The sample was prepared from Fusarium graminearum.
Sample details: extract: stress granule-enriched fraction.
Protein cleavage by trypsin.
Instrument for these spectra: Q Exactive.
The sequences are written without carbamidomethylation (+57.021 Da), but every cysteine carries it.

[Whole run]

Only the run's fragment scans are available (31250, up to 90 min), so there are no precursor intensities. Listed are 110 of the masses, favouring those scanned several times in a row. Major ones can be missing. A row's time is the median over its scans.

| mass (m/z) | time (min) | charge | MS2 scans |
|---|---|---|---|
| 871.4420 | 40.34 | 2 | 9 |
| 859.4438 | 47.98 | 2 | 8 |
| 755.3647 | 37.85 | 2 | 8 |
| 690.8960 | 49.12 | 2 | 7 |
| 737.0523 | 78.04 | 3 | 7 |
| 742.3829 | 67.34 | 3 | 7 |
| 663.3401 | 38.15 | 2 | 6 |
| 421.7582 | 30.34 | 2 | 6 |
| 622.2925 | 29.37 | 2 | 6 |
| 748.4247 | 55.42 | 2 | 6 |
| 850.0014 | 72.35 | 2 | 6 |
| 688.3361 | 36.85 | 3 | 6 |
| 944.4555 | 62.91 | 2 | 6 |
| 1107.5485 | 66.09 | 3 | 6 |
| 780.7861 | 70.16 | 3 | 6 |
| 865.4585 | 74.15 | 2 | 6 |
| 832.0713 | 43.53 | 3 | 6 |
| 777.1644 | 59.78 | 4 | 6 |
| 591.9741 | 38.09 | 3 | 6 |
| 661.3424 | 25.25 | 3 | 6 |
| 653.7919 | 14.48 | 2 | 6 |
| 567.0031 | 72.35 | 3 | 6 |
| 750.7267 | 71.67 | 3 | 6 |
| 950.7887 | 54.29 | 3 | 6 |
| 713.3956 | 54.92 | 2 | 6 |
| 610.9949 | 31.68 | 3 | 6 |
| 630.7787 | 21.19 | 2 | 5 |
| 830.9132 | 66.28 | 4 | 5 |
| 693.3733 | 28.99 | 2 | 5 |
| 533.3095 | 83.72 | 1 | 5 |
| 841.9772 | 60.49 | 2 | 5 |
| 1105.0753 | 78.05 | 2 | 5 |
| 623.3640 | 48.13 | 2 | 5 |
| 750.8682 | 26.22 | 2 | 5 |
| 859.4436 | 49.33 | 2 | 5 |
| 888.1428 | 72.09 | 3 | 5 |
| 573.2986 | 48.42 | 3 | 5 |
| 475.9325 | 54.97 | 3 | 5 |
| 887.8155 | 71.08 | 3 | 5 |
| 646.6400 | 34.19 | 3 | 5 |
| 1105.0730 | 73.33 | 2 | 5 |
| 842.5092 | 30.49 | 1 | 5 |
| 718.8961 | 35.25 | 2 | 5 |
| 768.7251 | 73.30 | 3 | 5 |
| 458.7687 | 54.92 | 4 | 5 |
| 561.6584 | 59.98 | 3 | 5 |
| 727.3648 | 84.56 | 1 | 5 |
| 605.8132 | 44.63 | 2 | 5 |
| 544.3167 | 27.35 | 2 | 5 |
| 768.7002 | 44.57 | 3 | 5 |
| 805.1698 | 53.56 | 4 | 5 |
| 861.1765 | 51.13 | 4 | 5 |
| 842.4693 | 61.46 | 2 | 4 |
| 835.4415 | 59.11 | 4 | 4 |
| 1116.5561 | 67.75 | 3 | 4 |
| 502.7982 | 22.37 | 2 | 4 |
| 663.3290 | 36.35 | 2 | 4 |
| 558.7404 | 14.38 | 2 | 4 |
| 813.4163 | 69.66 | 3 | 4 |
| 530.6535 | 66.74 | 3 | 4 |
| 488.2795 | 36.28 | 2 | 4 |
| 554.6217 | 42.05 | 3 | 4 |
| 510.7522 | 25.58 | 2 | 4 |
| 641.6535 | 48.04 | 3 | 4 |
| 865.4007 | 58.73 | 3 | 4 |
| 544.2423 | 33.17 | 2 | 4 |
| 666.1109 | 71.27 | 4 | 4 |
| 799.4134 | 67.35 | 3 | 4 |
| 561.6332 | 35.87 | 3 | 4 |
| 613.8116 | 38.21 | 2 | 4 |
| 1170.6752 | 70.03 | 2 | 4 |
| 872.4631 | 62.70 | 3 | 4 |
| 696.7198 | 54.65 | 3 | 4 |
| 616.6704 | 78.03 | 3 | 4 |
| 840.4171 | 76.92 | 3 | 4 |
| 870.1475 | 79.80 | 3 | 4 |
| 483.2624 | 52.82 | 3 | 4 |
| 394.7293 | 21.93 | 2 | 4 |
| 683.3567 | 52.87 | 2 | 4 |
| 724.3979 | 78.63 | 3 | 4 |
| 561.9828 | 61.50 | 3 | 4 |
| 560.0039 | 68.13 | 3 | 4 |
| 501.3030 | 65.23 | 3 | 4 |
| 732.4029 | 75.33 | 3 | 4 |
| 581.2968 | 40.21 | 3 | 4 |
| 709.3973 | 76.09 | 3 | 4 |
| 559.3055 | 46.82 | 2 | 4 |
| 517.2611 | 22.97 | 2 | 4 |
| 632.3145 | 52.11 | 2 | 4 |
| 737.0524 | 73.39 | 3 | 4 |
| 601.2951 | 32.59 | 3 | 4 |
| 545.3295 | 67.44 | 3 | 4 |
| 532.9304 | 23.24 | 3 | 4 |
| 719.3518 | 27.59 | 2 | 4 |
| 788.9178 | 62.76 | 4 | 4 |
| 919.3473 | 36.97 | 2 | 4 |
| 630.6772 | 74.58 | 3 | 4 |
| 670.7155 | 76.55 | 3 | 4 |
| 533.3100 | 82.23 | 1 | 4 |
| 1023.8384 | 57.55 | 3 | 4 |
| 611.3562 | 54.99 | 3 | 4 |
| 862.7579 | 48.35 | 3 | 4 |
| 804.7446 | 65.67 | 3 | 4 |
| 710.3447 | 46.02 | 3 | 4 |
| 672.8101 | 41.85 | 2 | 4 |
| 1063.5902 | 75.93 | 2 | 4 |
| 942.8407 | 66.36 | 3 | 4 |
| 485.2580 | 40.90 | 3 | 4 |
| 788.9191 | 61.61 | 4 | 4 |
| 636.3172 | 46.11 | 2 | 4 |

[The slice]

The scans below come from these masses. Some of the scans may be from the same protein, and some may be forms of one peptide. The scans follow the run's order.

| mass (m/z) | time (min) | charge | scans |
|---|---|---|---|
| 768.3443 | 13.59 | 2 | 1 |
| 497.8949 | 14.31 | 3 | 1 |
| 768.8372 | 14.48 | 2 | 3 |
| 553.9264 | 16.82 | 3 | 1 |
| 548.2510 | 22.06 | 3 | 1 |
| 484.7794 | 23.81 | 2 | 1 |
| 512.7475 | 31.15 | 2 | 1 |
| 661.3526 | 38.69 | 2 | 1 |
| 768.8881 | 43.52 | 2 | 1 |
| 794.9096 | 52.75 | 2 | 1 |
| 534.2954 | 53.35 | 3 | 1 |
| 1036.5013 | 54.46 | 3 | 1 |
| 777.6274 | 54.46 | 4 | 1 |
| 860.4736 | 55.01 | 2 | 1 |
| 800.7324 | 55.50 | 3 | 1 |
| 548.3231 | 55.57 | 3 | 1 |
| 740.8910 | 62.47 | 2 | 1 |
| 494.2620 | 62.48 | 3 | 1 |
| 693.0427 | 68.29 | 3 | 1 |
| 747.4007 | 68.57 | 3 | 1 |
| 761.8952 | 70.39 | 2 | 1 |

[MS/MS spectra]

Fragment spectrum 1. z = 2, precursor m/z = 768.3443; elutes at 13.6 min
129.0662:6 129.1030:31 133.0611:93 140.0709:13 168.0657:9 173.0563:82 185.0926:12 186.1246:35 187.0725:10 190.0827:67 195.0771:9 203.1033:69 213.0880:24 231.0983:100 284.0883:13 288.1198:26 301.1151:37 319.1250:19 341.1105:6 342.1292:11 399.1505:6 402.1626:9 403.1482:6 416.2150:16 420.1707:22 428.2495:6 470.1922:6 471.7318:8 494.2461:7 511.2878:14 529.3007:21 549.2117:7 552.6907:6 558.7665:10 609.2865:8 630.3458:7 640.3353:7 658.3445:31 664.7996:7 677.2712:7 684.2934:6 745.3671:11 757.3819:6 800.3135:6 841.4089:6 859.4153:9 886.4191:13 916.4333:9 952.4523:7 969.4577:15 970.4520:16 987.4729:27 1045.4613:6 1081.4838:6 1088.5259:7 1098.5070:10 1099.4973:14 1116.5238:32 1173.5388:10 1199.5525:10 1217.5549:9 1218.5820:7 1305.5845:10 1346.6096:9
Annotated peaks:
* 133.06 = y1+ +N
* 190.08 = y2+ +G
* 319.13 = y3+ +E
* 420.17 = y4+ +T
* 549.21 = y5+ +E
* 677.27 = y7+ +GA
* 1305.58 = y13+
* 231.10 = b2+ +TE
* 288.12 = b3+ +G
* 416.22 = b4+ +K
* 529.30 = b5+ +L
* 658.34 = b6+ +E
* 745.37 = b7+ +S
* 859.42 = b8+ +N
* 916.43 = b9+ +G
* 987.47 = b10+ +A
* 494.25 = b10++
* 1116.52 = b11+ +E
* 558.77 = b11++
* 1217.55 = b12+ +T
* 609.29 = b12++
* 1346.61 = b13+ +E
* 173.06 = y2-NH3+
* 301.12 = y3-H2O+
* 402.16 = y4-H2O+
* 403.15 = y4-NH3+
* 213.09 = b2-H2O+
* 511.29 = b5-H2O+
* 640.34 = b6-H2O+
* 841.41 = b8-H2O+
* 969.46 = b10-H2O+
* 970.45 = b10-NH3+
* 1098.51 = b11-H2O+
* 1099.50 = b11-NH3+
* 1199.55 = b12-H2O+
* 664.80 = b13-H2O++
* 203.10 = a2+
* 630.35 = a6+
* 1088.53 = a11+
* 129.07 = int(GA)
* 186.12 = int(GK)
* 187.07 = int(EG)
* 428.25 = int(EGKL)
First choice: TEGKLESNGAETEGN
P(correct): 0.99
Could also be: none

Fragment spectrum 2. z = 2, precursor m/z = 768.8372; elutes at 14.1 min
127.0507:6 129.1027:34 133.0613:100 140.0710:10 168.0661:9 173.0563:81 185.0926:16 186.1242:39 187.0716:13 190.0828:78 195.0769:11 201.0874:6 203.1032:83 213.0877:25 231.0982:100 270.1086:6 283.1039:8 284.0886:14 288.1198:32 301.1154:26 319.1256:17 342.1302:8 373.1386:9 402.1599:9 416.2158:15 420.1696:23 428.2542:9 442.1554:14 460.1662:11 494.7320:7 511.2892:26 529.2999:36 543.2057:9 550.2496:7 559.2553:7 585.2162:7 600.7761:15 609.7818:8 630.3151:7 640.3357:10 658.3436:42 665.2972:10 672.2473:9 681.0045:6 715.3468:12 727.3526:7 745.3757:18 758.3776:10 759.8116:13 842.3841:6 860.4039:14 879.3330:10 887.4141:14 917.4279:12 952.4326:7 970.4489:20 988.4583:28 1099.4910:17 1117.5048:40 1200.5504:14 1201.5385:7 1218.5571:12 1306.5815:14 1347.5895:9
Compared with scan 1, this peptide measures about 0.99 Da heavier. Shared peaks include scan 1's b4+, b5+, b6+, b7+, y1+, y2+, y3+ and y4+. Moved by the same mass, divided by the ion's charge: that scan's b8+ to 860.40, b9+ to 917.43, b10+ to 988.46, b10++ to 494.73, b11+ to 1117.50.
Annotated peaks:
* 133.06 = y1+ +N
* 190.08 = y2+ +G
* 319.13 = y3+ +E
* 420.17 = y4+ +T
* 879.33 = y9+
* 1306.58 = y13+
* 231.10 = b2+ +TE
* 288.12 = b3+ +G
* 416.22 = b4+ +K
* 529.30 = b5+ +L
* 658.34 = b6+ +E
* 745.38 = b7+ +S
* 860.40 = b8+ +N(deam)
* 917.43 = b9+ +G
* 988.46 = b10+ +A
* 494.73 = b10++
* 1117.50 = b11+ +E
* 559.26 = b11++
* 1218.56 = b12+ +T
* 609.78 = b12++
* 1347.59 = b13+ +E
* 173.06 = y2-NH3+
* 301.12 = y3-H2O+
* 402.16 = y4-H2O+
* 213.09 = b2-H2O+
* 270.11 = b3-H2O+
* 511.29 = b5-H2O+
* 640.34 = b6-H2O+
* 842.38 = b8-H2O+
* 970.45 = b10-H2O+
* 1099.49 = b11-H2O+
* 550.25 = b11-H2O++
* 1200.55 = b12-H2O+
* 600.78 = b12-H2O++
* 665.30 = b13-H2O++
* 203.10 = a2+
* 186.12 = int(GK)
* 187.07 = int(EG)
* 201.09 = int(AE)
* 373.14 = int(N(deam)GAE)
* 428.25 = int(EGKL)
First choice: TEGKLESN(deam)GAETEGN
P(correct): 0.99
Could also be: none

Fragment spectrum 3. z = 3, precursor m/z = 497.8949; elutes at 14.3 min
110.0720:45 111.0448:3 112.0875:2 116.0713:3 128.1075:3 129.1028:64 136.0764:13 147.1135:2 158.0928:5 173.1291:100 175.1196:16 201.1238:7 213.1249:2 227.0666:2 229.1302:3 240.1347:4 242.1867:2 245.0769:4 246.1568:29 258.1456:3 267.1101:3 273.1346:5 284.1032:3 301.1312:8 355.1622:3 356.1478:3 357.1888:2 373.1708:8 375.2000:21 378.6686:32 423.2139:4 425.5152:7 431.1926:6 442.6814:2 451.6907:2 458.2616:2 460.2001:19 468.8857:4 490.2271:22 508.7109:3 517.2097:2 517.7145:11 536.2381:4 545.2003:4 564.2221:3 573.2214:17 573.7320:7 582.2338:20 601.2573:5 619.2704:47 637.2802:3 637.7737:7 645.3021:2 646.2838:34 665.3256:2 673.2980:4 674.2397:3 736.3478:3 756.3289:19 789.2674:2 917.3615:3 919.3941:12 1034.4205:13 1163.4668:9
Annotated peaks:
* 175.12 = y1+ +R
* 246.16 = y2+ +A
* 375.20 = y3+ +E
* 490.23 = y4+ +D
* 619.27 = y5+ +E
* 756.33 = y6+ +H
* 378.67 = y6++
* 919.39 = y7+ +Y
* 460.20 = y7++
* 1034.42 = y8+ +D
* 517.71 = y8++
* 1163.47 = y9+ +E
* 582.23 = y9++
* 646.28 = y10++ +K
* 431.19 = y10+++
* 468.89 = y11+++ +L
* 201.12 = b2+ +SL
* 458.26 = b4+ +KE
* 736.35 = b6+ +DY
* 158.09 = y1-NH3+
* 229.13 = y2-NH3+
* 357.19 = y3-H2O+
* 601.26 = y5-H2O+
* 301.13 = y5-H2O++
* 451.69 = y7-NH3++
* 508.71 = y8-H2O++
* 637.28 = y10-H2O++
* 637.77 = y10-NH3++
* 173.13 = a2+
* 227.07 = int(ED-H2O)
* 240.13 = int(KE-H2O)
* 242.19 = int(LK)
* 245.08 = int(ED)
* 258.15 = int(KE)
* 267.11 = int(HE)
* 355.16 = int(KED-H2O)
* 373.17 = int(KED)
* 536.24 = int(KEDY)
* 545.20 = int(EDYH)
* 110.07 = H immonium
* 112.09 = R-NH3 immonium
* 136.08 = Y immonium
First choice: SLKEDYHEDEAR
P(correct): 0.99
Could also be: none

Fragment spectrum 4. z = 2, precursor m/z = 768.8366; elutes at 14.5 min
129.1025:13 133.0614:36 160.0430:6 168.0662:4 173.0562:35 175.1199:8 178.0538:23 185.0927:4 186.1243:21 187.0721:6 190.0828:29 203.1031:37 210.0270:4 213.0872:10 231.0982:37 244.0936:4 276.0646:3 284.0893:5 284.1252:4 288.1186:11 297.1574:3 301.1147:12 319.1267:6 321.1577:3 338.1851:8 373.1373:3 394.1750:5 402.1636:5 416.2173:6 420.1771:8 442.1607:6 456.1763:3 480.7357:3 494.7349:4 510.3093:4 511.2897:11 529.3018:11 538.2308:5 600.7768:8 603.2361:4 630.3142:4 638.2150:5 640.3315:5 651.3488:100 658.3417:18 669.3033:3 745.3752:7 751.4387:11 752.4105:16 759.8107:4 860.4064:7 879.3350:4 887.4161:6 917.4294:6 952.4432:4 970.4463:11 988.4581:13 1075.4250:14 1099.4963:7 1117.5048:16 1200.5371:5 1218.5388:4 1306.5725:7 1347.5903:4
Same precursor as scan 2 and at about the same time. Shared peaks include that scan's b12+, b13+, y1+, y2+, y3+, y4+, y9+ and y13+.
Annotated peaks:
* 133.06 = y1+ +N
* 190.08 = y2+ +G
* 319.13 = y3+ +E
* 420.18 = y4+ +T
* 879.34 = y9+
* 1306.57 = y13+
* 231.10 = b2+ +TE
* 288.12 = b3+ +G
* 416.22 = b4+ +K
* 529.30 = b5+ +L
* 658.34 = b6+ +E
* 745.38 = b7+ +S
* 860.41 = b8+ +N(deam)
* 917.43 = b9+ +G
* 988.46 = b10+ +A
* 494.73 = b10++
* 1117.50 = b11+ +E
* 1218.54 = b12+ +T
* 1347.59 = b13+ +E
* 173.06 = y2-NH3+
* 301.11 = y3-H2O+
* 402.16 = y4-H2O+
* 603.24 = y6-NH3+
* 213.09 = b2-H2O+
* 511.29 = b5-H2O+
* 640.33 = b6-H2O+
* 970.45 = b10-H2O+
* 1099.50 = b11-H2O+
* 1200.54 = b12-H2O+
* 600.78 = b12-H2O++
* 203.10 = a2+
* 186.12 = int(GK)
* 187.07 = int(EG)
* 244.09 = int(N(deam)GA)
* 373.14 = int(N(deam)GAE)
First choice: TEGKLESN(deam)GAETEGN
P(correct): 0.99
Could also be: none

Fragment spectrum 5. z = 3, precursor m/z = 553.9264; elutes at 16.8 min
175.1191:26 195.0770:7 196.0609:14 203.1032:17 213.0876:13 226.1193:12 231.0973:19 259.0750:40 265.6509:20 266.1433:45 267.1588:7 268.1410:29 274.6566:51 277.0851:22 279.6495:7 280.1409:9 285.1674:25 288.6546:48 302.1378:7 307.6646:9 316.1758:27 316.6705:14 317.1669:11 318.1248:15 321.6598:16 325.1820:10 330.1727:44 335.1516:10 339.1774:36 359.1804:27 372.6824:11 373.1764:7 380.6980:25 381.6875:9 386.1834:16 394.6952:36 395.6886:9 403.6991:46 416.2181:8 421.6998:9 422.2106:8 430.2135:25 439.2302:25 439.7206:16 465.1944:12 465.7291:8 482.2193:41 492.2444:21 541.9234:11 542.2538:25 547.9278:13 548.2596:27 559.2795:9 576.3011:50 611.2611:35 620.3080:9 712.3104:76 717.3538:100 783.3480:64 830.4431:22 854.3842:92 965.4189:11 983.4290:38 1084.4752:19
Annotated peaks:
* 175.12 = y1+ +R
* 335.15 = y2+ +C
* 482.22 = y3+ +F
* 611.26 = y4+ +E
* 712.31 = y5+ +T
* 783.35 = y6+ +A
* 854.38 = y7+ +A
* 983.43 = y8+ +E
* 1084.48 = y9+ +T
* 285.17 = b2+ +QR
* 576.30 = b5+ +PGH
* 288.65 = b5++
* 339.18 = b6++ +T
* 403.70 = b7++ +E
* 318.12 = y2-NH3+
* 465.19 = y3-NH3+
* 965.42 = y8-H2O+
* 267.16 = b2-H2O+
* 268.14 = b2-NH3+
* 559.28 = b5-NH3+
* 279.65 = b5-H2O++
* 280.14 = b5-NH3++
* 330.17 = b6-H2O++
* 394.70 = b7-H2O++
* 430.21 = b8-H2O++
* 465.73 = b9-H2O++
* 547.93 = p-H2O+++
* 203.10 = int(TE-CO)
* 213.09 = int(TE-H2O)
* 231.10 = int(TE)
* 302.14 = int(TEA)
First choice: QRPGHTEAATEFCR
P(correct): 0.99
Could also be: none

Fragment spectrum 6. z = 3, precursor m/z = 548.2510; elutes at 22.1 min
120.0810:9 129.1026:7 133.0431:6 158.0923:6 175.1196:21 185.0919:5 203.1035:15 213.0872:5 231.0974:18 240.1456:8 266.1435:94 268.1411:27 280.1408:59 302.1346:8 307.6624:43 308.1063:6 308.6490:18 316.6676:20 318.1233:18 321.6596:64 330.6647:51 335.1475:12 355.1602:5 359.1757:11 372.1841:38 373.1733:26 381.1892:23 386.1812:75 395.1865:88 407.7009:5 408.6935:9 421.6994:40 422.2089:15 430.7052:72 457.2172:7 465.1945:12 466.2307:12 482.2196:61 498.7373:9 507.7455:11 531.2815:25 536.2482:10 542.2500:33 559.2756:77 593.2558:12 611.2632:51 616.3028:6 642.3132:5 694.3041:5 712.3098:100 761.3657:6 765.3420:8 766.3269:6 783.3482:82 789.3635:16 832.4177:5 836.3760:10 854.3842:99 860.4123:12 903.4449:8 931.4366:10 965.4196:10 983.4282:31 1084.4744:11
Against scan 5, the neutral mass is about 17.03 Da lighter. Shared peaks include scan 5's y2+, y3+, y4+, y5+, y6+, y7+, y8+ and y9+. Moved by the same mass, divided by the ion's charge: scan 5's b2+ to 268.14, b5+ to 559.28, b5++ to 280.14, b6++ to 330.66, b7++ to 395.19.
Annotated peaks:
* 175.12 = y1+ +R
* 335.15 = y2+ +C
* 482.22 = y3+ +F
* 611.26 = y4+ +E
* 712.31 = y5+ +T
* 783.35 = y6+ +A
* 854.38 = y7+ +A
* 983.43 = y8+ +E
* 1084.47 = y9+ +T
* 268.14 = b2+ +(pyro)-QR
* 559.28 = b5+ +PGH
* 280.14 = b5++
* 330.66 = b6++ +T
* 789.36 = b7+ +E
* 395.19 = b7++
* 430.71 = b8++ +A
* 931.44 = b9+ +A
* 158.09 = y1-NH3+
* 318.12 = y2-NH3+
* 465.19 = y3-NH3+
* 593.26 = y4-H2O+
* 694.30 = y5-H2O+
* 765.34 = y6-H2O+
* 766.33 = y6-NH3+
* 836.38 = y7-H2O+
* 965.42 = y8-H2O+
* 642.31 = b6-H2O+
* 321.66 = b6-H2O++
* 386.18 = b7-H2O++
* 421.70 = b8-H2O++
* 457.22 = b9-H2O++
* 507.75 = b10-H2O++
* 240.15 = a2+
* 531.28 = a5+
* 761.37 = a7+
* 903.44 = a9+
* 542.25 = p-H2O+++
* 203.10 = int(TE-CO)
* 213.09 = int(TE-H2O)
* 231.10 = int(TE)
* 302.13 = int(TEA)
* 308.11 = int(FC)
* 373.17 = int(TEAA)
* 120.08 = F immonium
* 133.04 = C(cam) immonium
First choice: (pyro)-QRPGHTEAATEFCR
P(correct): 0.99
Could also be: none

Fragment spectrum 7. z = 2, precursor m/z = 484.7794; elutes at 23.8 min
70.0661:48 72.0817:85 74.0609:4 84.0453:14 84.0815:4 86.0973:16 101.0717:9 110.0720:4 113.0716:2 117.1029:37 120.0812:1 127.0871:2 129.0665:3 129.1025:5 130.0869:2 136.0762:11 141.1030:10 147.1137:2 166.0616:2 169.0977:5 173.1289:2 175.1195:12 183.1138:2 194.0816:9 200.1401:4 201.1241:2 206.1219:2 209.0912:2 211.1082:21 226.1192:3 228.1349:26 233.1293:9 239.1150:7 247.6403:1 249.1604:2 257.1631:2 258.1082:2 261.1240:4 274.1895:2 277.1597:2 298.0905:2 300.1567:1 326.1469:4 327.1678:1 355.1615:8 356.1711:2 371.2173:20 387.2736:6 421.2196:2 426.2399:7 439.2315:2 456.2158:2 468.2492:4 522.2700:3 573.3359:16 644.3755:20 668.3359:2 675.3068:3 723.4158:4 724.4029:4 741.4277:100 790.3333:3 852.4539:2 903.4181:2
Annotated peaks:
* 175.12 = y1+ +R
* 274.19 = y2+ +V
* 387.27 = y3+ +I
* 573.34 = y5+ +GE
* 644.38 = y6+ +A
* 741.43 = y7+ +P
* 371.22 = y7++
* 228.13 = b2+ +VQ
* 257.16 = y2-NH3+
* 723.42 = y7-H2O+
* 724.40 = y7-NH3+
* 852.45 = y8-NH3+
* 426.24 = y8-H2O++
* 211.11 = b2-NH3+
* 200.14 = a2+
* 129.07 = int(AG)
* 141.10 = int(PA-CO)
* 169.10 = int(PA)
* 226.12 = int(QP)
* 258.11 = int(AGE)
* 300.16 = int(GEI)
* 355.16 = int(PAGE)
* 468.25 = int(PAGEI)
* 70.07 = P immonium
* 72.08 = V immonium
* 84.05 = E-H2O immonium
* 86.10 = L/I immonium
* 101.07 = Q immonium
First choice: VQPAGEIVR
P(correct): 0.99
Could also be: none

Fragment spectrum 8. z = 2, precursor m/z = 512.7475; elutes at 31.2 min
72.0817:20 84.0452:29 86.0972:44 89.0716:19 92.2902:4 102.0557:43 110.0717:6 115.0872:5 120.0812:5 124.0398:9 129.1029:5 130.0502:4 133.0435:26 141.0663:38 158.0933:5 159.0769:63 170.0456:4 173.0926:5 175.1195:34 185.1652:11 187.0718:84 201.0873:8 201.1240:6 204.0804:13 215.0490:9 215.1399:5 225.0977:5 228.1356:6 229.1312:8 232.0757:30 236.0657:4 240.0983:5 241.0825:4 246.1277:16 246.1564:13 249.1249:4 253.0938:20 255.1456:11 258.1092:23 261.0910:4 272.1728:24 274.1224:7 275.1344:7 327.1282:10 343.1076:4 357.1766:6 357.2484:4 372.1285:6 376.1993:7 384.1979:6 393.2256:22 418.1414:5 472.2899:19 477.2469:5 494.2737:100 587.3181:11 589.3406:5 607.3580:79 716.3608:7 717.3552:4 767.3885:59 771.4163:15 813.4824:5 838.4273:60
Annotated peaks:
* 175.12 = y1+ +R
* 246.16 = y2+ +A
* 393.23 = y3+ +F
* 494.27 = y4+ +T
* 607.36 = y5+ +I
* 767.39 = y6+ +C
* 384.20 = y6++
* 838.43 = y7+ +A
* 187.07 = b2+ +GE
* 258.11 = b3+ +A
* 418.14 = b4+ +C
* 158.09 = y1-NH3+
* 229.13 = y2-NH3+
* 376.20 = y3-NH3+
* 477.25 = y4-NH3+
* 240.10 = b3-H2O+
* 159.08 = a2+
* 173.09 = int(EA-CO)
* 201.09 = int(EA)
* 204.08 = int(AC-CO)
* 215.14 = int(IT)
* 232.08 = int(AC)
* 246.13 = int(CI-CO)
* 249.12 = int(TF)
* 274.12 = int(CI)
* 84.05 = E-H2O immonium
* 86.10 = L/I immonium
* 102.06 = E immonium
* 120.08 = F immonium
* 133.04 = C(cam) immonium
First choice: GEACITFAR
P(correct): 0.99
Could also be: none
Likely also present: VQEMEAEEDSLPR, 3+, precursor 511.57. Ions: b2+ 228.14, y2+ 272.17, b3+ 357.18, y4+ 472.29, y5+ 587.32, y6+ 716.36

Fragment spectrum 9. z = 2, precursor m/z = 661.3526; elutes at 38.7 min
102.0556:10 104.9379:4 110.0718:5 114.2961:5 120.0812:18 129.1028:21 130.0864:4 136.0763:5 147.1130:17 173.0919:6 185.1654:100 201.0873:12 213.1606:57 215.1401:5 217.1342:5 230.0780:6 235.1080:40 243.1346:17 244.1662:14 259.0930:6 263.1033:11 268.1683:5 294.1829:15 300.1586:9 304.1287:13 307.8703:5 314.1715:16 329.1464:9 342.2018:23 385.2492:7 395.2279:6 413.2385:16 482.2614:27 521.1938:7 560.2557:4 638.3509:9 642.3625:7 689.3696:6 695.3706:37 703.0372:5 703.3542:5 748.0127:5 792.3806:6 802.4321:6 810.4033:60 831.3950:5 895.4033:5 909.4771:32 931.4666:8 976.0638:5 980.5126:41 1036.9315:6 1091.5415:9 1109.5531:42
Annotated peaks:
* 147.11 = y1+ +K
* 294.18 = y2+ +F
* 395.23 = y3+ +T
* 482.26 = y4+ +S
* 638.35 = y6+ +GV
* 695.37 = y7+ +G
* 810.40 = y8+ +D
* 909.48 = y9+ +V
* 980.51 = y10+ +A
* 1109.55 = y11+ +E
* 213.16 = b2+ +VL
* 342.20 = b3+ +E
* 413.24 = b4+ +A
* 129.10 = y1-H2O+
* 130.09 = y1-NH3+
* 792.38 = y8-H2O+
* 1091.54 = y11-H2O+
* 185.17 = a2+
* 173.09 = int(EA-CO)
* 201.09 = int(EA)
* 215.14 = int(LE-CO)
* 230.08 = int(DGG)
* 243.13 = int(LE)
* 300.16 = int(EAV)
* 314.17 = int(LEA)
* 329.15 = int(VDGG)
* 102.06 = E immonium
* 120.08 = F immonium
First choice: VLEAVDGGVSTFK
P(correct): 0.99
Could also be: none

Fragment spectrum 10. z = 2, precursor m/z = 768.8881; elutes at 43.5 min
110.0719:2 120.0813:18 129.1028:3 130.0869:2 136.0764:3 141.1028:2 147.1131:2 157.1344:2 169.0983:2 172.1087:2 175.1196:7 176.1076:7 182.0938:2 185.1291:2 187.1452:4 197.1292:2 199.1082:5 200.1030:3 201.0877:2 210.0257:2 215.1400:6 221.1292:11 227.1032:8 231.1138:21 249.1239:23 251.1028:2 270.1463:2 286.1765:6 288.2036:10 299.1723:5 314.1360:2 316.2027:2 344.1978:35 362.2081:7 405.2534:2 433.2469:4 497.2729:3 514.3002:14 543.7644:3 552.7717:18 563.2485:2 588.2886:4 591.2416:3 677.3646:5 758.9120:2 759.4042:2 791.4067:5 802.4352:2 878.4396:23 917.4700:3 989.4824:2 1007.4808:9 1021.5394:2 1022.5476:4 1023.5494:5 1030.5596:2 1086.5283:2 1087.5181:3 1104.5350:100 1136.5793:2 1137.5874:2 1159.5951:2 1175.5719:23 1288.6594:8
Annotated peaks:
* 175.12 = y1+ +R
* 288.20 = y2+ +I
* 514.30 = y4+ +PE
* 677.36 = y5+ +Y
* 791.41 = y6+ +N
* 878.44 = y7+ +S
* 1007.48 = y8+ +E
* 1104.54 = y9+ +P
* 552.77 = y9++
* 1175.57 = y10+ +A
* 588.29 = y10++
* 1288.66 = y11+ +I
* 249.12 = b2+ +FT
* 362.21 = b3+ +I
* 433.25 = b4+ +A
* 497.27 = y4-NH3+
* 1086.53 = y9-H2O+
* 1087.52 = y9-NH3+
* 543.76 = y9-H2O++
* 231.11 = b2-H2O+
* 344.20 = b3-H2O+
* 221.13 = a2+
* 405.25 = a4+
* 141.10 = int(AP-CO)
* 157.13 = int(IA-CO)
* 169.10 = int(AP)
* 185.13 = int(IA)
* 187.15 = int(TI-CO)
* 197.13 = int(TI-H2O)
* 199.11 = int(PE-CO)
* 215.14 = int(TI)
* 227.10 = int(PE)
* 286.18 = int(TIA)
* 314.14 = int(PES)
* 591.24 = int(PESNY)
* 120.08 = F immonium
* 136.08 = Y immonium
First choice: FTIAPESNYPEIR
P(correct): 0.99
Could also be: none

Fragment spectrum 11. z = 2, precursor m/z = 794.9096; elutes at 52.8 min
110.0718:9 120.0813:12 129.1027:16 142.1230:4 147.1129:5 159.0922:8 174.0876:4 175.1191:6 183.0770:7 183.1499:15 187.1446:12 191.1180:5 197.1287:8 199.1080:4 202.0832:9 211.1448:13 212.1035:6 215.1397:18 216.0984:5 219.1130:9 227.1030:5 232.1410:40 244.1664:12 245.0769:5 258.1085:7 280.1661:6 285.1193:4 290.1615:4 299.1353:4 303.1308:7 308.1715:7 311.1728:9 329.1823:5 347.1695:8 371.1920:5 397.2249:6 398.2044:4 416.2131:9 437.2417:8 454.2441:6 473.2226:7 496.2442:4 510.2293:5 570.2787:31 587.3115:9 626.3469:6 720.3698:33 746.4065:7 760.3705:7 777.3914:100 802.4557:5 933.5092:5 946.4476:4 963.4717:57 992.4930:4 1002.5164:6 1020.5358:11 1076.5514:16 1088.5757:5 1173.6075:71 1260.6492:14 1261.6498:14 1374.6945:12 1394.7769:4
Annotated peaks:
* 175.12 = y1+ +R
* 232.14 = y2+ +G
* 347.17 = y3+ +D
* 510.23 = y4+ +Y
* 720.37 = y6+ +PL
* 777.39 = y7+ +G
* 963.47 = y8+ +W
* 1076.55 = y9+ +L
* 1173.61 = y10+ +P
* 587.31 = y10++
* 1260.65 = y11+ +S
* 1374.69 = y12+ +N
* 215.14 = b2+ +IT
* 329.18 = b3+ +N
* 416.21 = b4+ +S
* 626.35 = b6+ +PL
* 760.37 = y7-NH3+
* 946.45 = y8-NH3+
* 197.13 = b2-H2O+
* 311.17 = b3-H2O+
* 398.20 = b4-H2O+
* 496.24 = b5-NH3+
* 187.14 = a2+
* 174.09 = int(NS-CO)
* 183.15 = int(PL-CO)
* 202.08 = int(NS)
* 211.14 = int(PL)
* 216.10 = int(TN)
* 285.12 = int(TNS-H2O)
* 299.14 = int(NSP)
* 303.13 = int(TNS)
* 397.22 = int(PLW)
* 454.24 = int(PLWG)
* 159.09 = W immonium
* 1261.65 = y11+ isotope
First choice: ITNSPLWGPLYDGR
P(correct): 0.99
Could also be: none

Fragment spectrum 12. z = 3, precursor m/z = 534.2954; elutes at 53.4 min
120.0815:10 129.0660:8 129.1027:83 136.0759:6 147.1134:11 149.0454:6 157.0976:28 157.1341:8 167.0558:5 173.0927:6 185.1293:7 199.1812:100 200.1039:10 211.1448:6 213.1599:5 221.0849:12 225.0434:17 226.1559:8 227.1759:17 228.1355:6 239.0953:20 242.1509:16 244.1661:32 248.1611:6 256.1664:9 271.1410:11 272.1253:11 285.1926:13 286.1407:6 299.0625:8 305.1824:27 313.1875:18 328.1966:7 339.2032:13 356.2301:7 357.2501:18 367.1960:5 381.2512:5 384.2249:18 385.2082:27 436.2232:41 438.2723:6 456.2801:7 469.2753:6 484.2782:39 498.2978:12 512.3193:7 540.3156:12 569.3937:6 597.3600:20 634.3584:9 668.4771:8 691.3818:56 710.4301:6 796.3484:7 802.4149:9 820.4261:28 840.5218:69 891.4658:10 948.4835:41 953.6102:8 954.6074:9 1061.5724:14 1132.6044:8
Annotated peaks:
* 147.11 = y1+ +K
* 248.16 = y2+ +T
* 305.18 = y3+ +G
* 436.22 = y4+ +M
* 634.36 = y6+ +VV
* 691.38 = y7+ +G
* 820.43 = y8+ +E
* 891.47 = y9+ +A
* 948.48 = y10+ +G
* 1061.57 = y11+ +L
* 1132.60 = y12+ +A
* 157.10 = b2+ +GV
* 228.14 = b3+ +A
* 469.28 = b6+ +GAL
* 540.32 = b7+ +A
* 802.41 = y8-H2O+
* 129.10 = a2+
* 512.32 = a7+
* 200.10 = int(AGA)
* 242.15 = int(GAL)
* 256.17 = int(ALA)
* 286.14 = int(EGV)
* 313.19 = int(AGAL)
* 385.21 = int(EGVV)
First choice: GVAGALALGAEGVVMGTK
P(correct): 0.99
Could also be: none

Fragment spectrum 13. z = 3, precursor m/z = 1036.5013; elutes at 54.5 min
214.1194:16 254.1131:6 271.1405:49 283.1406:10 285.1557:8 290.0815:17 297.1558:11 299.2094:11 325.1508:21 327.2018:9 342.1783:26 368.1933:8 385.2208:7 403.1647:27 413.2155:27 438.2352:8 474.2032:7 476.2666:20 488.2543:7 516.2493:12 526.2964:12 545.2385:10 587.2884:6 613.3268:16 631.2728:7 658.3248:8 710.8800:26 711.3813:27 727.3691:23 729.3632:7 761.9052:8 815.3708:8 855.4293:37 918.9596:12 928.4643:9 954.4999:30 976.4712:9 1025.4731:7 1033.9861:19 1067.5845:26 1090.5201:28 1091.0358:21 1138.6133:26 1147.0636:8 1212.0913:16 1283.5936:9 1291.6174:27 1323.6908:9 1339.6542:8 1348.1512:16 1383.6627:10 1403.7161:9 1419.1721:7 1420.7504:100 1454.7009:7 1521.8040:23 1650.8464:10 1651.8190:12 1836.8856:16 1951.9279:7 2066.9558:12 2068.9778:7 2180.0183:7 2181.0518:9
Annotated peaks:
* 476.27 = y4+
* 613.33 = y5+ +H
* 727.37 = y6+ +N
* 855.43 = y7+ +Q
* 954.50 = y8+ +V
* 1067.58 = y9+ +L
* 1138.61 = y10+ +A
* 1323.69 = y12+ +GQ
* 1420.75 = y13+ +P
* 710.88 = y13++
* 1521.80 = y14+ +T
* 1650.85 = y15+ +E
* 1836.89 = y17+ +GE
* 918.96 = y17++
* 1951.93 = y18+ +D
* 976.47 = y18++
* 2066.96 = y19+ +D
* 1033.99 = y19++
* 2180.02 = y20+ +I
* 1090.52 = y20++
* 1147.06 = y21++ +I
* 1291.62 = y23++ +CE
* 1348.15 = y24++ +I
* 1383.66 = y25++ +A
* 1419.17 = y26++ +A
* 1454.70 = y27++ +A
* 271.14 = b3+ +AQA
* 342.18 = b4+ +A
* 413.22 = b5+ +A
* 526.30 = b6+ +I
* 815.37 = b8+ +CE
* 928.46 = b9+ +I
* 1403.72 = y13-NH3+
* 1025.47 = y19-NH3++
* 1339.65 = y24-NH3++
* 254.11 = b3-NH3+
* 325.15 = b4-NH3+
* 385.22 = a5+
* 214.12 = int(AAA)
* 283.14 = int(PGQ)
* 290.08 = int(CE)
* 327.20 = int(AAAI)
* 403.16 = int(ICE)
* 474.20 = int(AICE)
* 516.25 = int(ICEI)
* 711.38 = y13++ isotope
First choice: AQAAAICEIIDDGEETPGQALVQNHGMLR
P(correct): 0.99
Could also be: none

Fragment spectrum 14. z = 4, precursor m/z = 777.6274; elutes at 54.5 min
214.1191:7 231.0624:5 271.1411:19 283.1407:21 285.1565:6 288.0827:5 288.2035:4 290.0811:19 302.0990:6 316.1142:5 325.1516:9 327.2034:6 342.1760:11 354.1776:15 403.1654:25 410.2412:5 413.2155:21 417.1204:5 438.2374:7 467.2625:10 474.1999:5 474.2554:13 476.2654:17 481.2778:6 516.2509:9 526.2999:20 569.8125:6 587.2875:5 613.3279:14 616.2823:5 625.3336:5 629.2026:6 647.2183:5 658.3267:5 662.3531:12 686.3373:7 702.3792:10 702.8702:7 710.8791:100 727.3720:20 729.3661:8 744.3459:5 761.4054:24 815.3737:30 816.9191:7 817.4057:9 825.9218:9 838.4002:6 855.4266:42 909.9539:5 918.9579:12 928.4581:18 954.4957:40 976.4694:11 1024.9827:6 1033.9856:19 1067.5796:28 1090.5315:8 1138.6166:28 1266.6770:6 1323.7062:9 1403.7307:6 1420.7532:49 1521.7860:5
Same neutral mass as scan 13, in a different charge state and at about the same time. Shared peaks include that scan's y12+, y13+, y13++, y14+, y17++, y18++, y19++ and y20++.
Annotated peaks:
* 288.20 = y2+ +LR
* 476.27 = y4+ +GM
* 613.33 = y5+ +H
* 727.37 = y6+ +N
* 855.43 = y7+ +Q
* 954.50 = y8+ +V
* 1067.58 = y9+ +L
* 1138.62 = y10+ +A
* 569.81 = y10++
* 1266.68 = y11+ +Q
* 1323.71 = y12+ +G
* 662.35 = y12++
* 1420.75 = y13+ +P
* 710.88 = y13++
* 474.26 = y13+++
* 1521.79 = y14+ +T
* 761.41 = y14++
* 825.92 = y15++ +E
* 918.96 = y17++ +GE
* 976.47 = y18++ +D
* 1033.99 = y19++ +D
* 1090.53 = y20++ +I
* 271.14 = b3+ +AQA
* 342.18 = b4+ +A
* 413.22 = b5+ +A
* 526.30 = b6+ +I
* 686.34 = b7+ +C
* 815.37 = b8+ +E
* 928.46 = b9+ +I
* 838.40 = y7-NH3+
* 625.33 = y11-NH3++
* 1403.73 = y13-NH3+
* 816.92 = y15-H2O++
* 817.41 = y15-NH3++
* 909.95 = y17-H2O++
* 1024.98 = y19-H2O++
* 325.15 = b4-NH3+
* 214.12 = int(AAA)
* 231.06 = int(DD)
* 283.14 = int(PGQ)
* 288.08 = int(DDG)
* 290.08 = int(CE)
* 302.10 = int(DGE)
* 316.11 = int(GEE)
* 327.20 = int(AAAI)
* 354.18 = int(PGQA)
* 403.17 = int(ICE)
* 467.26 = int(PGQAL)
* 474.20 = int(AICE)
* 516.25 = int(ICEI)
First choice: AQAAAICEIIDDGEETPGQALVQNHGMLR
P(correct): 0.99
Could also be: none

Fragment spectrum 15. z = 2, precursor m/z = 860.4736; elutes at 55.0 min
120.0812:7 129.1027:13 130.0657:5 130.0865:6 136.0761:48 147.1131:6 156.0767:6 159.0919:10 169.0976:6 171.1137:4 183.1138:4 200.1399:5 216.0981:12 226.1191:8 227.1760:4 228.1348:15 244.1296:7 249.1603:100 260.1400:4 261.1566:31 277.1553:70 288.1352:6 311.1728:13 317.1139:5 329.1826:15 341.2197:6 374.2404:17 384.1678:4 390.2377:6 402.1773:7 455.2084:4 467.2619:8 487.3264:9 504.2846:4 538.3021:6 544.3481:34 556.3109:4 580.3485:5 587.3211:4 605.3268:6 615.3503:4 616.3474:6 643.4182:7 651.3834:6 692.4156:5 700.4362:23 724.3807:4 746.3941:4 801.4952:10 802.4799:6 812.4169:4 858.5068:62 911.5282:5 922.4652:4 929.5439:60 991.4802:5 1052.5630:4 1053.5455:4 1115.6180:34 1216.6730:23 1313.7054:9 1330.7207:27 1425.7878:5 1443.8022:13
Annotated peaks:
* 147.11 = y1+ +K
* 261.16 = y2+ +N
* 374.24 = y3+ +I
* 487.33 = y4+ +L
* 544.35 = y5+ +G
* 643.42 = y6+ +V
* 700.44 = y7+ +G
* 801.50 = y8+ +T
* 858.51 = y9+ +G
* 929.54 = y10+ +A
* 1115.62 = y11+ +W
* 1216.67 = y12+ +T
* 1330.72 = y13+ +N
* 1443.80 = y14+ +I
* 277.16 = b2+ +YI
* 390.24 = b3+ +I
* 504.28 = b4+ +N
* 605.33 = b5+ +T
* 129.10 = y1-H2O+
* 130.09 = y1-NH3+
* 244.13 = y2-NH3+
* 911.53 = y10-H2O+
* 1425.79 = y14-H2O+
* 587.32 = b5-H2O+
* 249.16 = a2+
* 171.11 = int(GL)
* 200.14 = int(IN-CO)
* 216.10 = int(NT)
* 227.18 = int(II)
* 228.13 = int(IN)
* 260.14 = int(TW-CO)
* 288.14 = int(TW)
* 311.17 = int(INT-H2O)
* 329.18 = int(INT)
* 341.22 = int(IIN)
* 384.17 = int(NTW-H2O)
* 402.18 = int(NTW)
* 136.08 = Y immonium
* 159.09 = W immonium
First choice: YIINTWAGTGVGLINK
P(correct): 0.99
Could also be: none

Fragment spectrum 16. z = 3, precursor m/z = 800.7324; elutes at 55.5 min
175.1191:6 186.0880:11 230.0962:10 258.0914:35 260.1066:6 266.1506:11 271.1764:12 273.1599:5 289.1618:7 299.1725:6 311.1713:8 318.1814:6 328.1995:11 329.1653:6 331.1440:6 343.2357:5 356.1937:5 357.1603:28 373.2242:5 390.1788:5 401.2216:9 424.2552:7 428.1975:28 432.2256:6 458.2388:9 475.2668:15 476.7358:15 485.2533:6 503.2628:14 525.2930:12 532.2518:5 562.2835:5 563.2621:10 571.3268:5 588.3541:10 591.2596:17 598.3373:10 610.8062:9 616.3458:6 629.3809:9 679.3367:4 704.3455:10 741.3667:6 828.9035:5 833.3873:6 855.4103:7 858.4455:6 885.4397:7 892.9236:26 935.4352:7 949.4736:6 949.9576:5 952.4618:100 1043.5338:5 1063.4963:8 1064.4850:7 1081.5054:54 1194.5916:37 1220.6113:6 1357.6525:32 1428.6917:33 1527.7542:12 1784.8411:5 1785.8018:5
Annotated peaks:
* 175.12 = y1+ +R
* 289.16 = y2+ +N
* 525.29 = y4+ +HV
* 741.37 = y6+ +SE
* 855.41 = y7+ +N
* 952.46 = y8+ +P
* 476.74 = y8++
* 1081.51 = y9+ +E
* 1194.59 = y10+ +I
* 1357.65 = y11+ +Y
* 679.34 = y11++
* 1428.69 = y12+ +A
* 1527.75 = y13+ +V
* 1784.84 = y15+ +PC
* 892.92 = y15++
* 949.47 = y16++ +L
* 186.09 = b3+ +AGG
* 299.17 = b4+ +L
* 356.19 = b5+ +G
* 503.26 = b6+ +F
* 616.35 = b7+ +L
* 1043.53 = b11+
* 935.44 = y8-NH3+
* 1063.50 = y9-H2O+
* 1064.49 = y9-NH3+
* 532.25 = y9-H2O++
* 485.25 = b6-H2O+
* 598.34 = b7-H2O+
* 271.18 = a4+
* 328.20 = a5+
* 475.27 = a6+
* 588.35 = a7+
* 230.10 = int(PC-CO)
* 258.09 = int(PC)
* 260.11 = int(CV)
* 318.18 = int(LGF)
* 331.14 = int(CVA)
* 357.16 = int(PCV)
* 428.20 = int(PCVA)
* 591.26 = int(PCVAY)
* 704.35 = int(PCVAYI)
First choice: AGGLGFLPCVAYIEPNSEHVNR
P(correct): 0.99
Could also be: none

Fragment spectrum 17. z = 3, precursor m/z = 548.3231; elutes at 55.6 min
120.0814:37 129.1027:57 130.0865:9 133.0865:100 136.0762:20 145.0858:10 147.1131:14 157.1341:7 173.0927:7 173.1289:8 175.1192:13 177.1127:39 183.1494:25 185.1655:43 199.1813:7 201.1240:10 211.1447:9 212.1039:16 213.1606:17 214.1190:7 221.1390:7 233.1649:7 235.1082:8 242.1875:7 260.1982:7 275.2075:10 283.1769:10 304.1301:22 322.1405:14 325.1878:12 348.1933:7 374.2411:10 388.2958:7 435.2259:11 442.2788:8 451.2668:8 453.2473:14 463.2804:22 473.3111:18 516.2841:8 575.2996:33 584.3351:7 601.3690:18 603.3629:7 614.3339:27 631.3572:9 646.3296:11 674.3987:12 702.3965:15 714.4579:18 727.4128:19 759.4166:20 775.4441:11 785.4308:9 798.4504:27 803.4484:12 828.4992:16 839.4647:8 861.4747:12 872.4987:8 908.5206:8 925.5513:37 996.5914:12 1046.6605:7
Annotated peaks:
* 147.11 = y1+ +K
* 260.20 = y2+ +L
* 374.24 = y3+ +N
* 473.31 = y4+ +V
* 601.37 = y5+ +Q
* 714.46 = y6+ +L
* 828.50 = y7+ +N
* 925.55 = y8+ +P
* 463.28 = y8++
* 996.59 = y9+ +A
* 213.16 = b2+ +VI
* 129.10 = y1-H2O+
* 130.09 = y1-NH3+
* 242.19 = y2-H2O+
* 908.52 = y8-NH3+
* 516.28 = b5-H2O+
* 185.17 = a2+
* 304.13 = int(SSF-H2O)
* 322.14 = int(SSF)
* 325.19 = int(PNL)
* 348.19 = int(SFI)
* 435.23 = int(ISSF)
* 453.25 = int(PNLQ)
* 120.08 = F immonium
First choice: VISSFIAPNLQVNLK
P(correct): 0.99
Could also be: none
Likely also present: GVVNTCTLAIYYLR, 3+, precursor 548.29. Ions: y1+ 175.12, y3+ 451.27, y4+ 614.33, y5+ 727.41, y6+ 798.45

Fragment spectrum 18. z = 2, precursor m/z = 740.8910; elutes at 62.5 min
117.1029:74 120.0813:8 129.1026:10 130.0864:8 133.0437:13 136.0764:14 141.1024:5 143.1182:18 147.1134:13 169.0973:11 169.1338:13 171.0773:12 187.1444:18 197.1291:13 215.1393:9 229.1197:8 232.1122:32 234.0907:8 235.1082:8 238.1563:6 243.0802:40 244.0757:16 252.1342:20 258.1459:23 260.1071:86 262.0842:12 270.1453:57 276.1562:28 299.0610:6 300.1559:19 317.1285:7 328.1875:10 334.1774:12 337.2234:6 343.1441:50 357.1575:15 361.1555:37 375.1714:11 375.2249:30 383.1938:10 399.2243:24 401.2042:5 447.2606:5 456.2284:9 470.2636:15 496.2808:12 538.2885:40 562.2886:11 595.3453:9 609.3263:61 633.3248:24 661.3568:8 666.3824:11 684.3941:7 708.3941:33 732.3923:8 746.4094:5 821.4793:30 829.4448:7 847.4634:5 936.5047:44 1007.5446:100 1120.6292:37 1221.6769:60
Annotated peaks:
* 147.11 = y1+ +K
* 276.16 = y2+ +E
* 375.22 = y3+ +V
* 538.29 = y4+ +Y
* 609.33 = y5+ +A
* 708.39 = y6+ +V
* 821.48 = y7+ +L
* 936.50 = y8+ +D
* 1007.54 = y9+ +A
* 1120.63 = y10+ +I
* 1221.68 = y11+ +T
* 260.11 = b2+ +VC
* 361.16 = b3+ +T
* 129.10 = y1-H2O+
* 130.09 = y1-NH3+
* 258.15 = y2-H2O+
* 343.14 = b3-H2O+
* 456.23 = b4-H2O+
* 232.11 = a2+
* 187.14 = int(TI-CO)
* 197.13 = int(TI-H2O)
* 215.14 = int(TI)
* 229.12 = int(DL)
* 234.09 = int(CT-CO)
* 235.11 = int(AY)
* 244.08 = int(CT-H2O)
* 262.08 = int(CT)
* 300.16 = int(IAD)
* 328.19 = int(DLV)
* 334.18 = int(VAY)
* 357.16 = int(CTI-H2O)
* 375.17 = int(CTI)
* 399.22 = int(ADLV)
* 401.20 = int(TIAD)
* 447.26 = int(LVAY)
* 133.04 = C(cam) immonium
* 136.08 = Y immonium
First choice: VCTIADLVAYVEK
P(correct): 0.99
Could also be: none

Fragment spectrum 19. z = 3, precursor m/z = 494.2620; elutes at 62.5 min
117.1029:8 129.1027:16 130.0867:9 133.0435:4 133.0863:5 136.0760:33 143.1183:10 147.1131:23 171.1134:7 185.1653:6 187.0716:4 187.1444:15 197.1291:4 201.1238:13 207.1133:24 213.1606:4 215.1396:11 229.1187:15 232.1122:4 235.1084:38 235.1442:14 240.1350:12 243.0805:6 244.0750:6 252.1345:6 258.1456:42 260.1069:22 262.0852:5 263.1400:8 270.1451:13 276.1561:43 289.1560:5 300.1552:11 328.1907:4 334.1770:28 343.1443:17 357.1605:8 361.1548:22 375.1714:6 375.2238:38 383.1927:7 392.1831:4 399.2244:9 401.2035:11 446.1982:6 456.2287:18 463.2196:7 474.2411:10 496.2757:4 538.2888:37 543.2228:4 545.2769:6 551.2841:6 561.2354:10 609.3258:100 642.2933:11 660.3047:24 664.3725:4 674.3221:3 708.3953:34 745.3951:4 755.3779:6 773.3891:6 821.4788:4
The same neutral mass as scan 18, in a different charge state and at about the same time. Shared peaks include scan 18's b3+, y1+, y2+, y3+, y4+, y5+, y6+ and y7+.
Annotated peaks:
* 147.11 = y1+ +K
* 276.16 = y2+ +E
* 375.22 = y3+ +V
* 538.29 = y4+ +Y
* 609.33 = y5+ +A
* 708.40 = y6+ +V
* 821.48 = y7+ +L
* 260.11 = b2+ +VC
* 361.15 = b3+ +T
* 474.24 = b4+ +I
* 545.28 = b5+ +A
* 660.30 = b6+ +D
* 773.39 = b7+ +L
* 129.10 = y1-H2O+
* 130.09 = y1-NH3+
* 258.15 = y2-H2O+
* 343.14 = b3-H2O+
* 456.23 = b4-H2O+
* 642.29 = b6-H2O+
* 755.38 = b7-H2O+
* 232.11 = a2+
* 745.40 = a7+
* 143.12 = int(VA-CO)
* 171.11 = int(VA)
* 185.17 = int(LV-CO)
* 187.07 = int(AD)
* 187.14 = int(TI-CO)
* 197.13 = int(TI-H2O)
* 201.12 = int(DL-CO)
* 207.11 = int(AY-CO)
* 213.16 = int(LV)
* 215.14 = int(TI)
* 229.12 = int(DL)
* 235.11 = int(AY)
* 235.14 = int(YV-CO)
* 244.08 = int(CT-H2O)
* 262.09 = int(CT)
* 263.14 = int(YV)
* 300.16 = int(IAD)
* 334.18 = int(VAY)
* 357.16 = int(CTI-H2O)
* 375.17 = int(CTI)
* 392.18 = int(YVE)
* 399.22 = int(ADLV)
* 401.20 = int(TIAD)
* 463.22 = int(AYVE)
* 133.04 = C(cam) immonium
* 136.08 = Y immonium
First choice: VCTIADLVAYVEK
P(correct): 0.99
Could also be: none

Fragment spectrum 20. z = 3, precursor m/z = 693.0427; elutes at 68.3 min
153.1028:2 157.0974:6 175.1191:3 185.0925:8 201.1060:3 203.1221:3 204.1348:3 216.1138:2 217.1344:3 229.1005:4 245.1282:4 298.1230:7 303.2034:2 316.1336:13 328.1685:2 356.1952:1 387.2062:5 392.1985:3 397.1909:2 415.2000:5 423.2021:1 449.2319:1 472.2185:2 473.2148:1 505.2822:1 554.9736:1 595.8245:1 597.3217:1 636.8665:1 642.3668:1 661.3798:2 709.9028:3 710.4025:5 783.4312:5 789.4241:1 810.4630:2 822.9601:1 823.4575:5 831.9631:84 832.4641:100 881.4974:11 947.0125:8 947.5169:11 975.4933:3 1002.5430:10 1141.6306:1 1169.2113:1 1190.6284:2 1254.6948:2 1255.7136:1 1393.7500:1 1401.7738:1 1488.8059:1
Annotated peaks:
* 175.12 = y1+ +R
* 1002.54 = y9+
* 709.90 = y12++ +FIR
* 783.43 = y13++ +F
* 831.96 = y14++ +P
* 881.50 = y15++ +V
* 947.01 = y16++ +M
* 185.09 = b2+ +SP
* 316.13 = b3+ +M
* 415.20 = b4+ +V
* 1254.69 = y11-NH3+
* 1401.77 = y12-NH3+
* 822.96 = y14-H2O++
* 823.46 = y14-NH3++
* 298.12 = b3-H2O+
* 397.19 = b4-H2O+
* 157.10 = a2+
* 387.21 = a4+
* 201.11 = int(PM-CO)
* 217.13 = int(PF-CO)
* 229.10 = int(PM)
* 245.13 = int(PF)
* 328.17 = int(PMV)
* 392.20 = int(PFF)
* 505.28 = int(PFFI)
* 661.38 = int(PFFIR)
* 710.40 = y12++ isotope
* 832.46 = y14++ isotope
* 947.52 = y16++ isotope
First choice: SPMVPFFIRPISTMLANR
P(correct): 0.90
Could also be: none

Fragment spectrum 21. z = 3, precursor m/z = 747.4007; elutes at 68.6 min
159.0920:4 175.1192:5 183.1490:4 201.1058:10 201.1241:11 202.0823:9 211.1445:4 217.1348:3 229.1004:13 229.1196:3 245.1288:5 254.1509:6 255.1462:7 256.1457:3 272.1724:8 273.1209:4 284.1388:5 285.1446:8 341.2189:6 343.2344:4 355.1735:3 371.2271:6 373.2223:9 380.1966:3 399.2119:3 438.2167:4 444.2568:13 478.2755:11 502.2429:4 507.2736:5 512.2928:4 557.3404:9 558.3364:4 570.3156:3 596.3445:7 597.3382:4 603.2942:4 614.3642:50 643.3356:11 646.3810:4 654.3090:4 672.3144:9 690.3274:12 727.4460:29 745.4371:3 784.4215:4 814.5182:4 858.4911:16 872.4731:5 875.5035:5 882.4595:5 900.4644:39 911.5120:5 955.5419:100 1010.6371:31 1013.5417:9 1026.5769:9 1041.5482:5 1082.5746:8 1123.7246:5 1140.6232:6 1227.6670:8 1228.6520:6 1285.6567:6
Annotated peaks:
* 175.12 = y1+ +R
* 272.17 = y2+ +P
* 373.22 = y3+ +T
* 444.26 = y4+ +A
* 557.34 = y5+ +I
* 614.36 = y6+ +G
* 727.45 = y7+ +L
* 858.49 = y8+ +M
* 955.54 = y9+ +P
* 478.28 = y9++
* 1026.58 = y10+ +A
* 1140.62 = y11+ +N
* 1227.67 = y12+ +S
* 245.13 = b2+ +FP
* 502.24 = b4+ +WA
* 603.29 = b5+ +T
* 690.33 = b6+ +S
* 900.46 = b8+ +PL
* 1013.54 = b9+ +I
* 1285.66 = b12+ +SNA
* 255.15 = y2-NH3+
* 597.34 = y6-NH3+
* 672.31 = b6-H2O+
* 882.46 = b8-H2O+
* 1082.57 = b10-H2O+
* 217.13 = a2+
* 872.47 = a8+
* 183.15 = int(PL-CO)
* 201.11 = int(PM-CO)
* 201.12 = int(IS)
* 202.08 = int(SN)
* 211.14 = int(PL)
* 229.10 = int(PM)
* 256.15 = int(PW-CO)
* 273.12 = int(SNA)
* 284.14 = int(PW)
* 512.29 = int(PMLGI)
* 596.34 = int(PLISNA)
* 159.09 = W immonium
First choice: FPWATSPLISNAPMLGIATPR
P(correct): 0.99
Could also be: none

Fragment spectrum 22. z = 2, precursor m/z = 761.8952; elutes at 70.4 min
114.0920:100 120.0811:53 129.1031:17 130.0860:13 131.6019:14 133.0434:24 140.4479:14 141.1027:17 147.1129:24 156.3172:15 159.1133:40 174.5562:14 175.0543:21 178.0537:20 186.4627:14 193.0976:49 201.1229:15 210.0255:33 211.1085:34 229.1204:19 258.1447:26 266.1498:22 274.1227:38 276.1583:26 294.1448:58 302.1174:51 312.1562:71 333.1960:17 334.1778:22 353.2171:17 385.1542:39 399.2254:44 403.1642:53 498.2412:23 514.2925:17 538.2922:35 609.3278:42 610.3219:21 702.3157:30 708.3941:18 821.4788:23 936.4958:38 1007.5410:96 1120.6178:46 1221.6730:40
Against scan 18, the neutral mass is about 42.01 Da heavier. The peaks in common include that scan's y4+, y5+, y6+, y7+, y8+, y9+, y10+ and y11+. Moved by the same mass: that scan's b2+ to 302.12, b3+ to 403.16.
Annotated peaks:
* 147.11 = y1+ +K
* 276.16 = y2+ +E
* 538.29 = y4+ +YV
* 609.33 = y5+ +A
* 708.39 = y6+ +V
* 821.48 = y7+ +L
* 936.50 = y8+ +D
* 1007.54 = y9+ +A
* 1120.62 = y10+ +I
* 1221.67 = y11+ +T
* 302.12 = b2+ +(ac)-VC
* 403.16 = b3+ +T
* 702.32 = b6+ +IAD
* 129.10 = y1-H2O+
* 130.09 = y1-NH3+
* 258.14 = y2-H2O+
* 385.15 = b3-H2O+
* 498.24 = b4-H2O+
* 114.09 = a1+
* 274.12 = a2+
* 201.12 = int(DL-CO)
* 229.12 = int(DL)
* 334.18 = int(VAY)
* 399.23 = int(ADLV)
* 133.04 = C(cam) immonium
First choice: (ac)-VCTIADLVAYVEK
P(correct): 0.90
Could also be: none

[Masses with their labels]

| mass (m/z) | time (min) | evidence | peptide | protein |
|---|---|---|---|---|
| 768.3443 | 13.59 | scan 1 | TEGKLESNGAETEGN | 3,4-dihydroxy-2-butanone 4-phosphate synthase (A0A2H3FLK9) |
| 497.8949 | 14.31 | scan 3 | SLKEDYHEDEAR | Uncharacterized protein (A0A2H3FKN1) |
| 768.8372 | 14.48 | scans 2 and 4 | TEGKLESN(deam)GAETEGN | 3,4-dihydroxy-2-butanone 4-phosphate synthase (A0A2H3FLK9) |
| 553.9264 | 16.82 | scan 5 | QRPGHTEAATEFCR | 3,4-dihydroxy-2-butanone 4-phosphate synthase (A0A2H3FLK9) |
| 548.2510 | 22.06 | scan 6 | (pyro)-QRPGHTEAATEFCR | 3,4-dihydroxy-2-butanone 4-phosphate synthase (A0A2H3FLK9) |
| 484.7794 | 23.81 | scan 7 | VQPAGEIVR | Uncharacterized protein (A0A2H3FKN1) |
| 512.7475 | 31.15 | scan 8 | GEACITFAR | 3,4-dihydroxy-2-butanone 4-phosphate synthase (A0A2H3FLK9) |
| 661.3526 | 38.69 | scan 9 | VLEAVDGGVSTFK | Uncharacterized protein (A0A2H3FKN1) |
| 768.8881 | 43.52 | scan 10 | FTIAPESNYPEIR | Uncharacterized protein (A0A2H3FKN1) |
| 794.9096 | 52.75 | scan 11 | ITNSPLWGPLYDGR | Uncharacterized protein (A0A2H3FKN1) |
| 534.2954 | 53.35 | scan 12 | GVAGALALGAEGVVMGTK | Uncharacterized protein (A0A2H3FKN1) |
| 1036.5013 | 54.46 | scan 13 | AQAAAICEIIDDGEETPGQALVQNHGMLR | 3,4-dihydroxy-2-butanone 4-phosphate synthase (A0A2H3FLK9) |
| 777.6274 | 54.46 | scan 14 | AQAAAICEIIDDGEETPGQALVQNHGMLR | 3,4-dihydroxy-2-butanone 4-phosphate synthase (A0A2H3FLK9) |
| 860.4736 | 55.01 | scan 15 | YIINTWAGTGVGLINK | Uncharacterized protein (A0A2H3FKN1) |
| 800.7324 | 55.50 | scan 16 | AGGLGFLPCVAYIEPNSEHVNR | Uncharacterized protein (A0A2H3FKN1) |
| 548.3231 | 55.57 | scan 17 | VISSFIAPNLQVNLK | GST N-terminal domain-containing protein (A0A4U9EKF8) |
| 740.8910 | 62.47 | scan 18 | VCTIADLVAYVEK | 3,4-dihydroxy-2-butanone 4-phosphate synthase (A0A2H3FLK9) |
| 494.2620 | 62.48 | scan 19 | VCTIADLVAYVEK | 3,4-dihydroxy-2-butanone 4-phosphate synthase (A0A2H3FLK9) |
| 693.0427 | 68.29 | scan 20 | SPMVPFFIRPISTMLANR | GST N-terminal domain-containing protein (A0A4U9EKF8) |
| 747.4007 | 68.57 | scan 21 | FPWATSPLISNAPMLGIATPR | Uncharacterized protein (A0A2H3FKN1) |
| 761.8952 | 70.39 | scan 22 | (ac)-VCTIADLVAYVEK | 3,4-dihydroxy-2-butanone 4-phosphate synthase (A0A2H3FLK9) |

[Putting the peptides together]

- Scans 1, 2, 4, 5, 6, 8, 13, 14, 18, 19 and 22: 5 peptides of 3,4-dihydroxy-2-butanone 4-phosphate synthase (FUG_LOCUS693, A0A2H3FLK9, Gibberella zeae). These scans cover residues 147-160, 165-202 and 208-235 of its 235 residues.
- Scans 3, 7, 9, 10, 11, 12, 15, 16 and 21: 9 peptides of Uncharacterized protein (FUG_LOCUS35239, A0A2H3FKN1, Gibberella zeae). These scans cover residues 10-30, 38-59, 213-243, 247-259, 266-279 and 301-337 of its 354 residues.
- Scans 17 and 20: 2 peptides of GST N-terminal domain-containing protein (FUG_LOCUS477620, A0A4U9EKF8, Gibberella zeae). These scans cover residues 148-180 of its 1108 residues.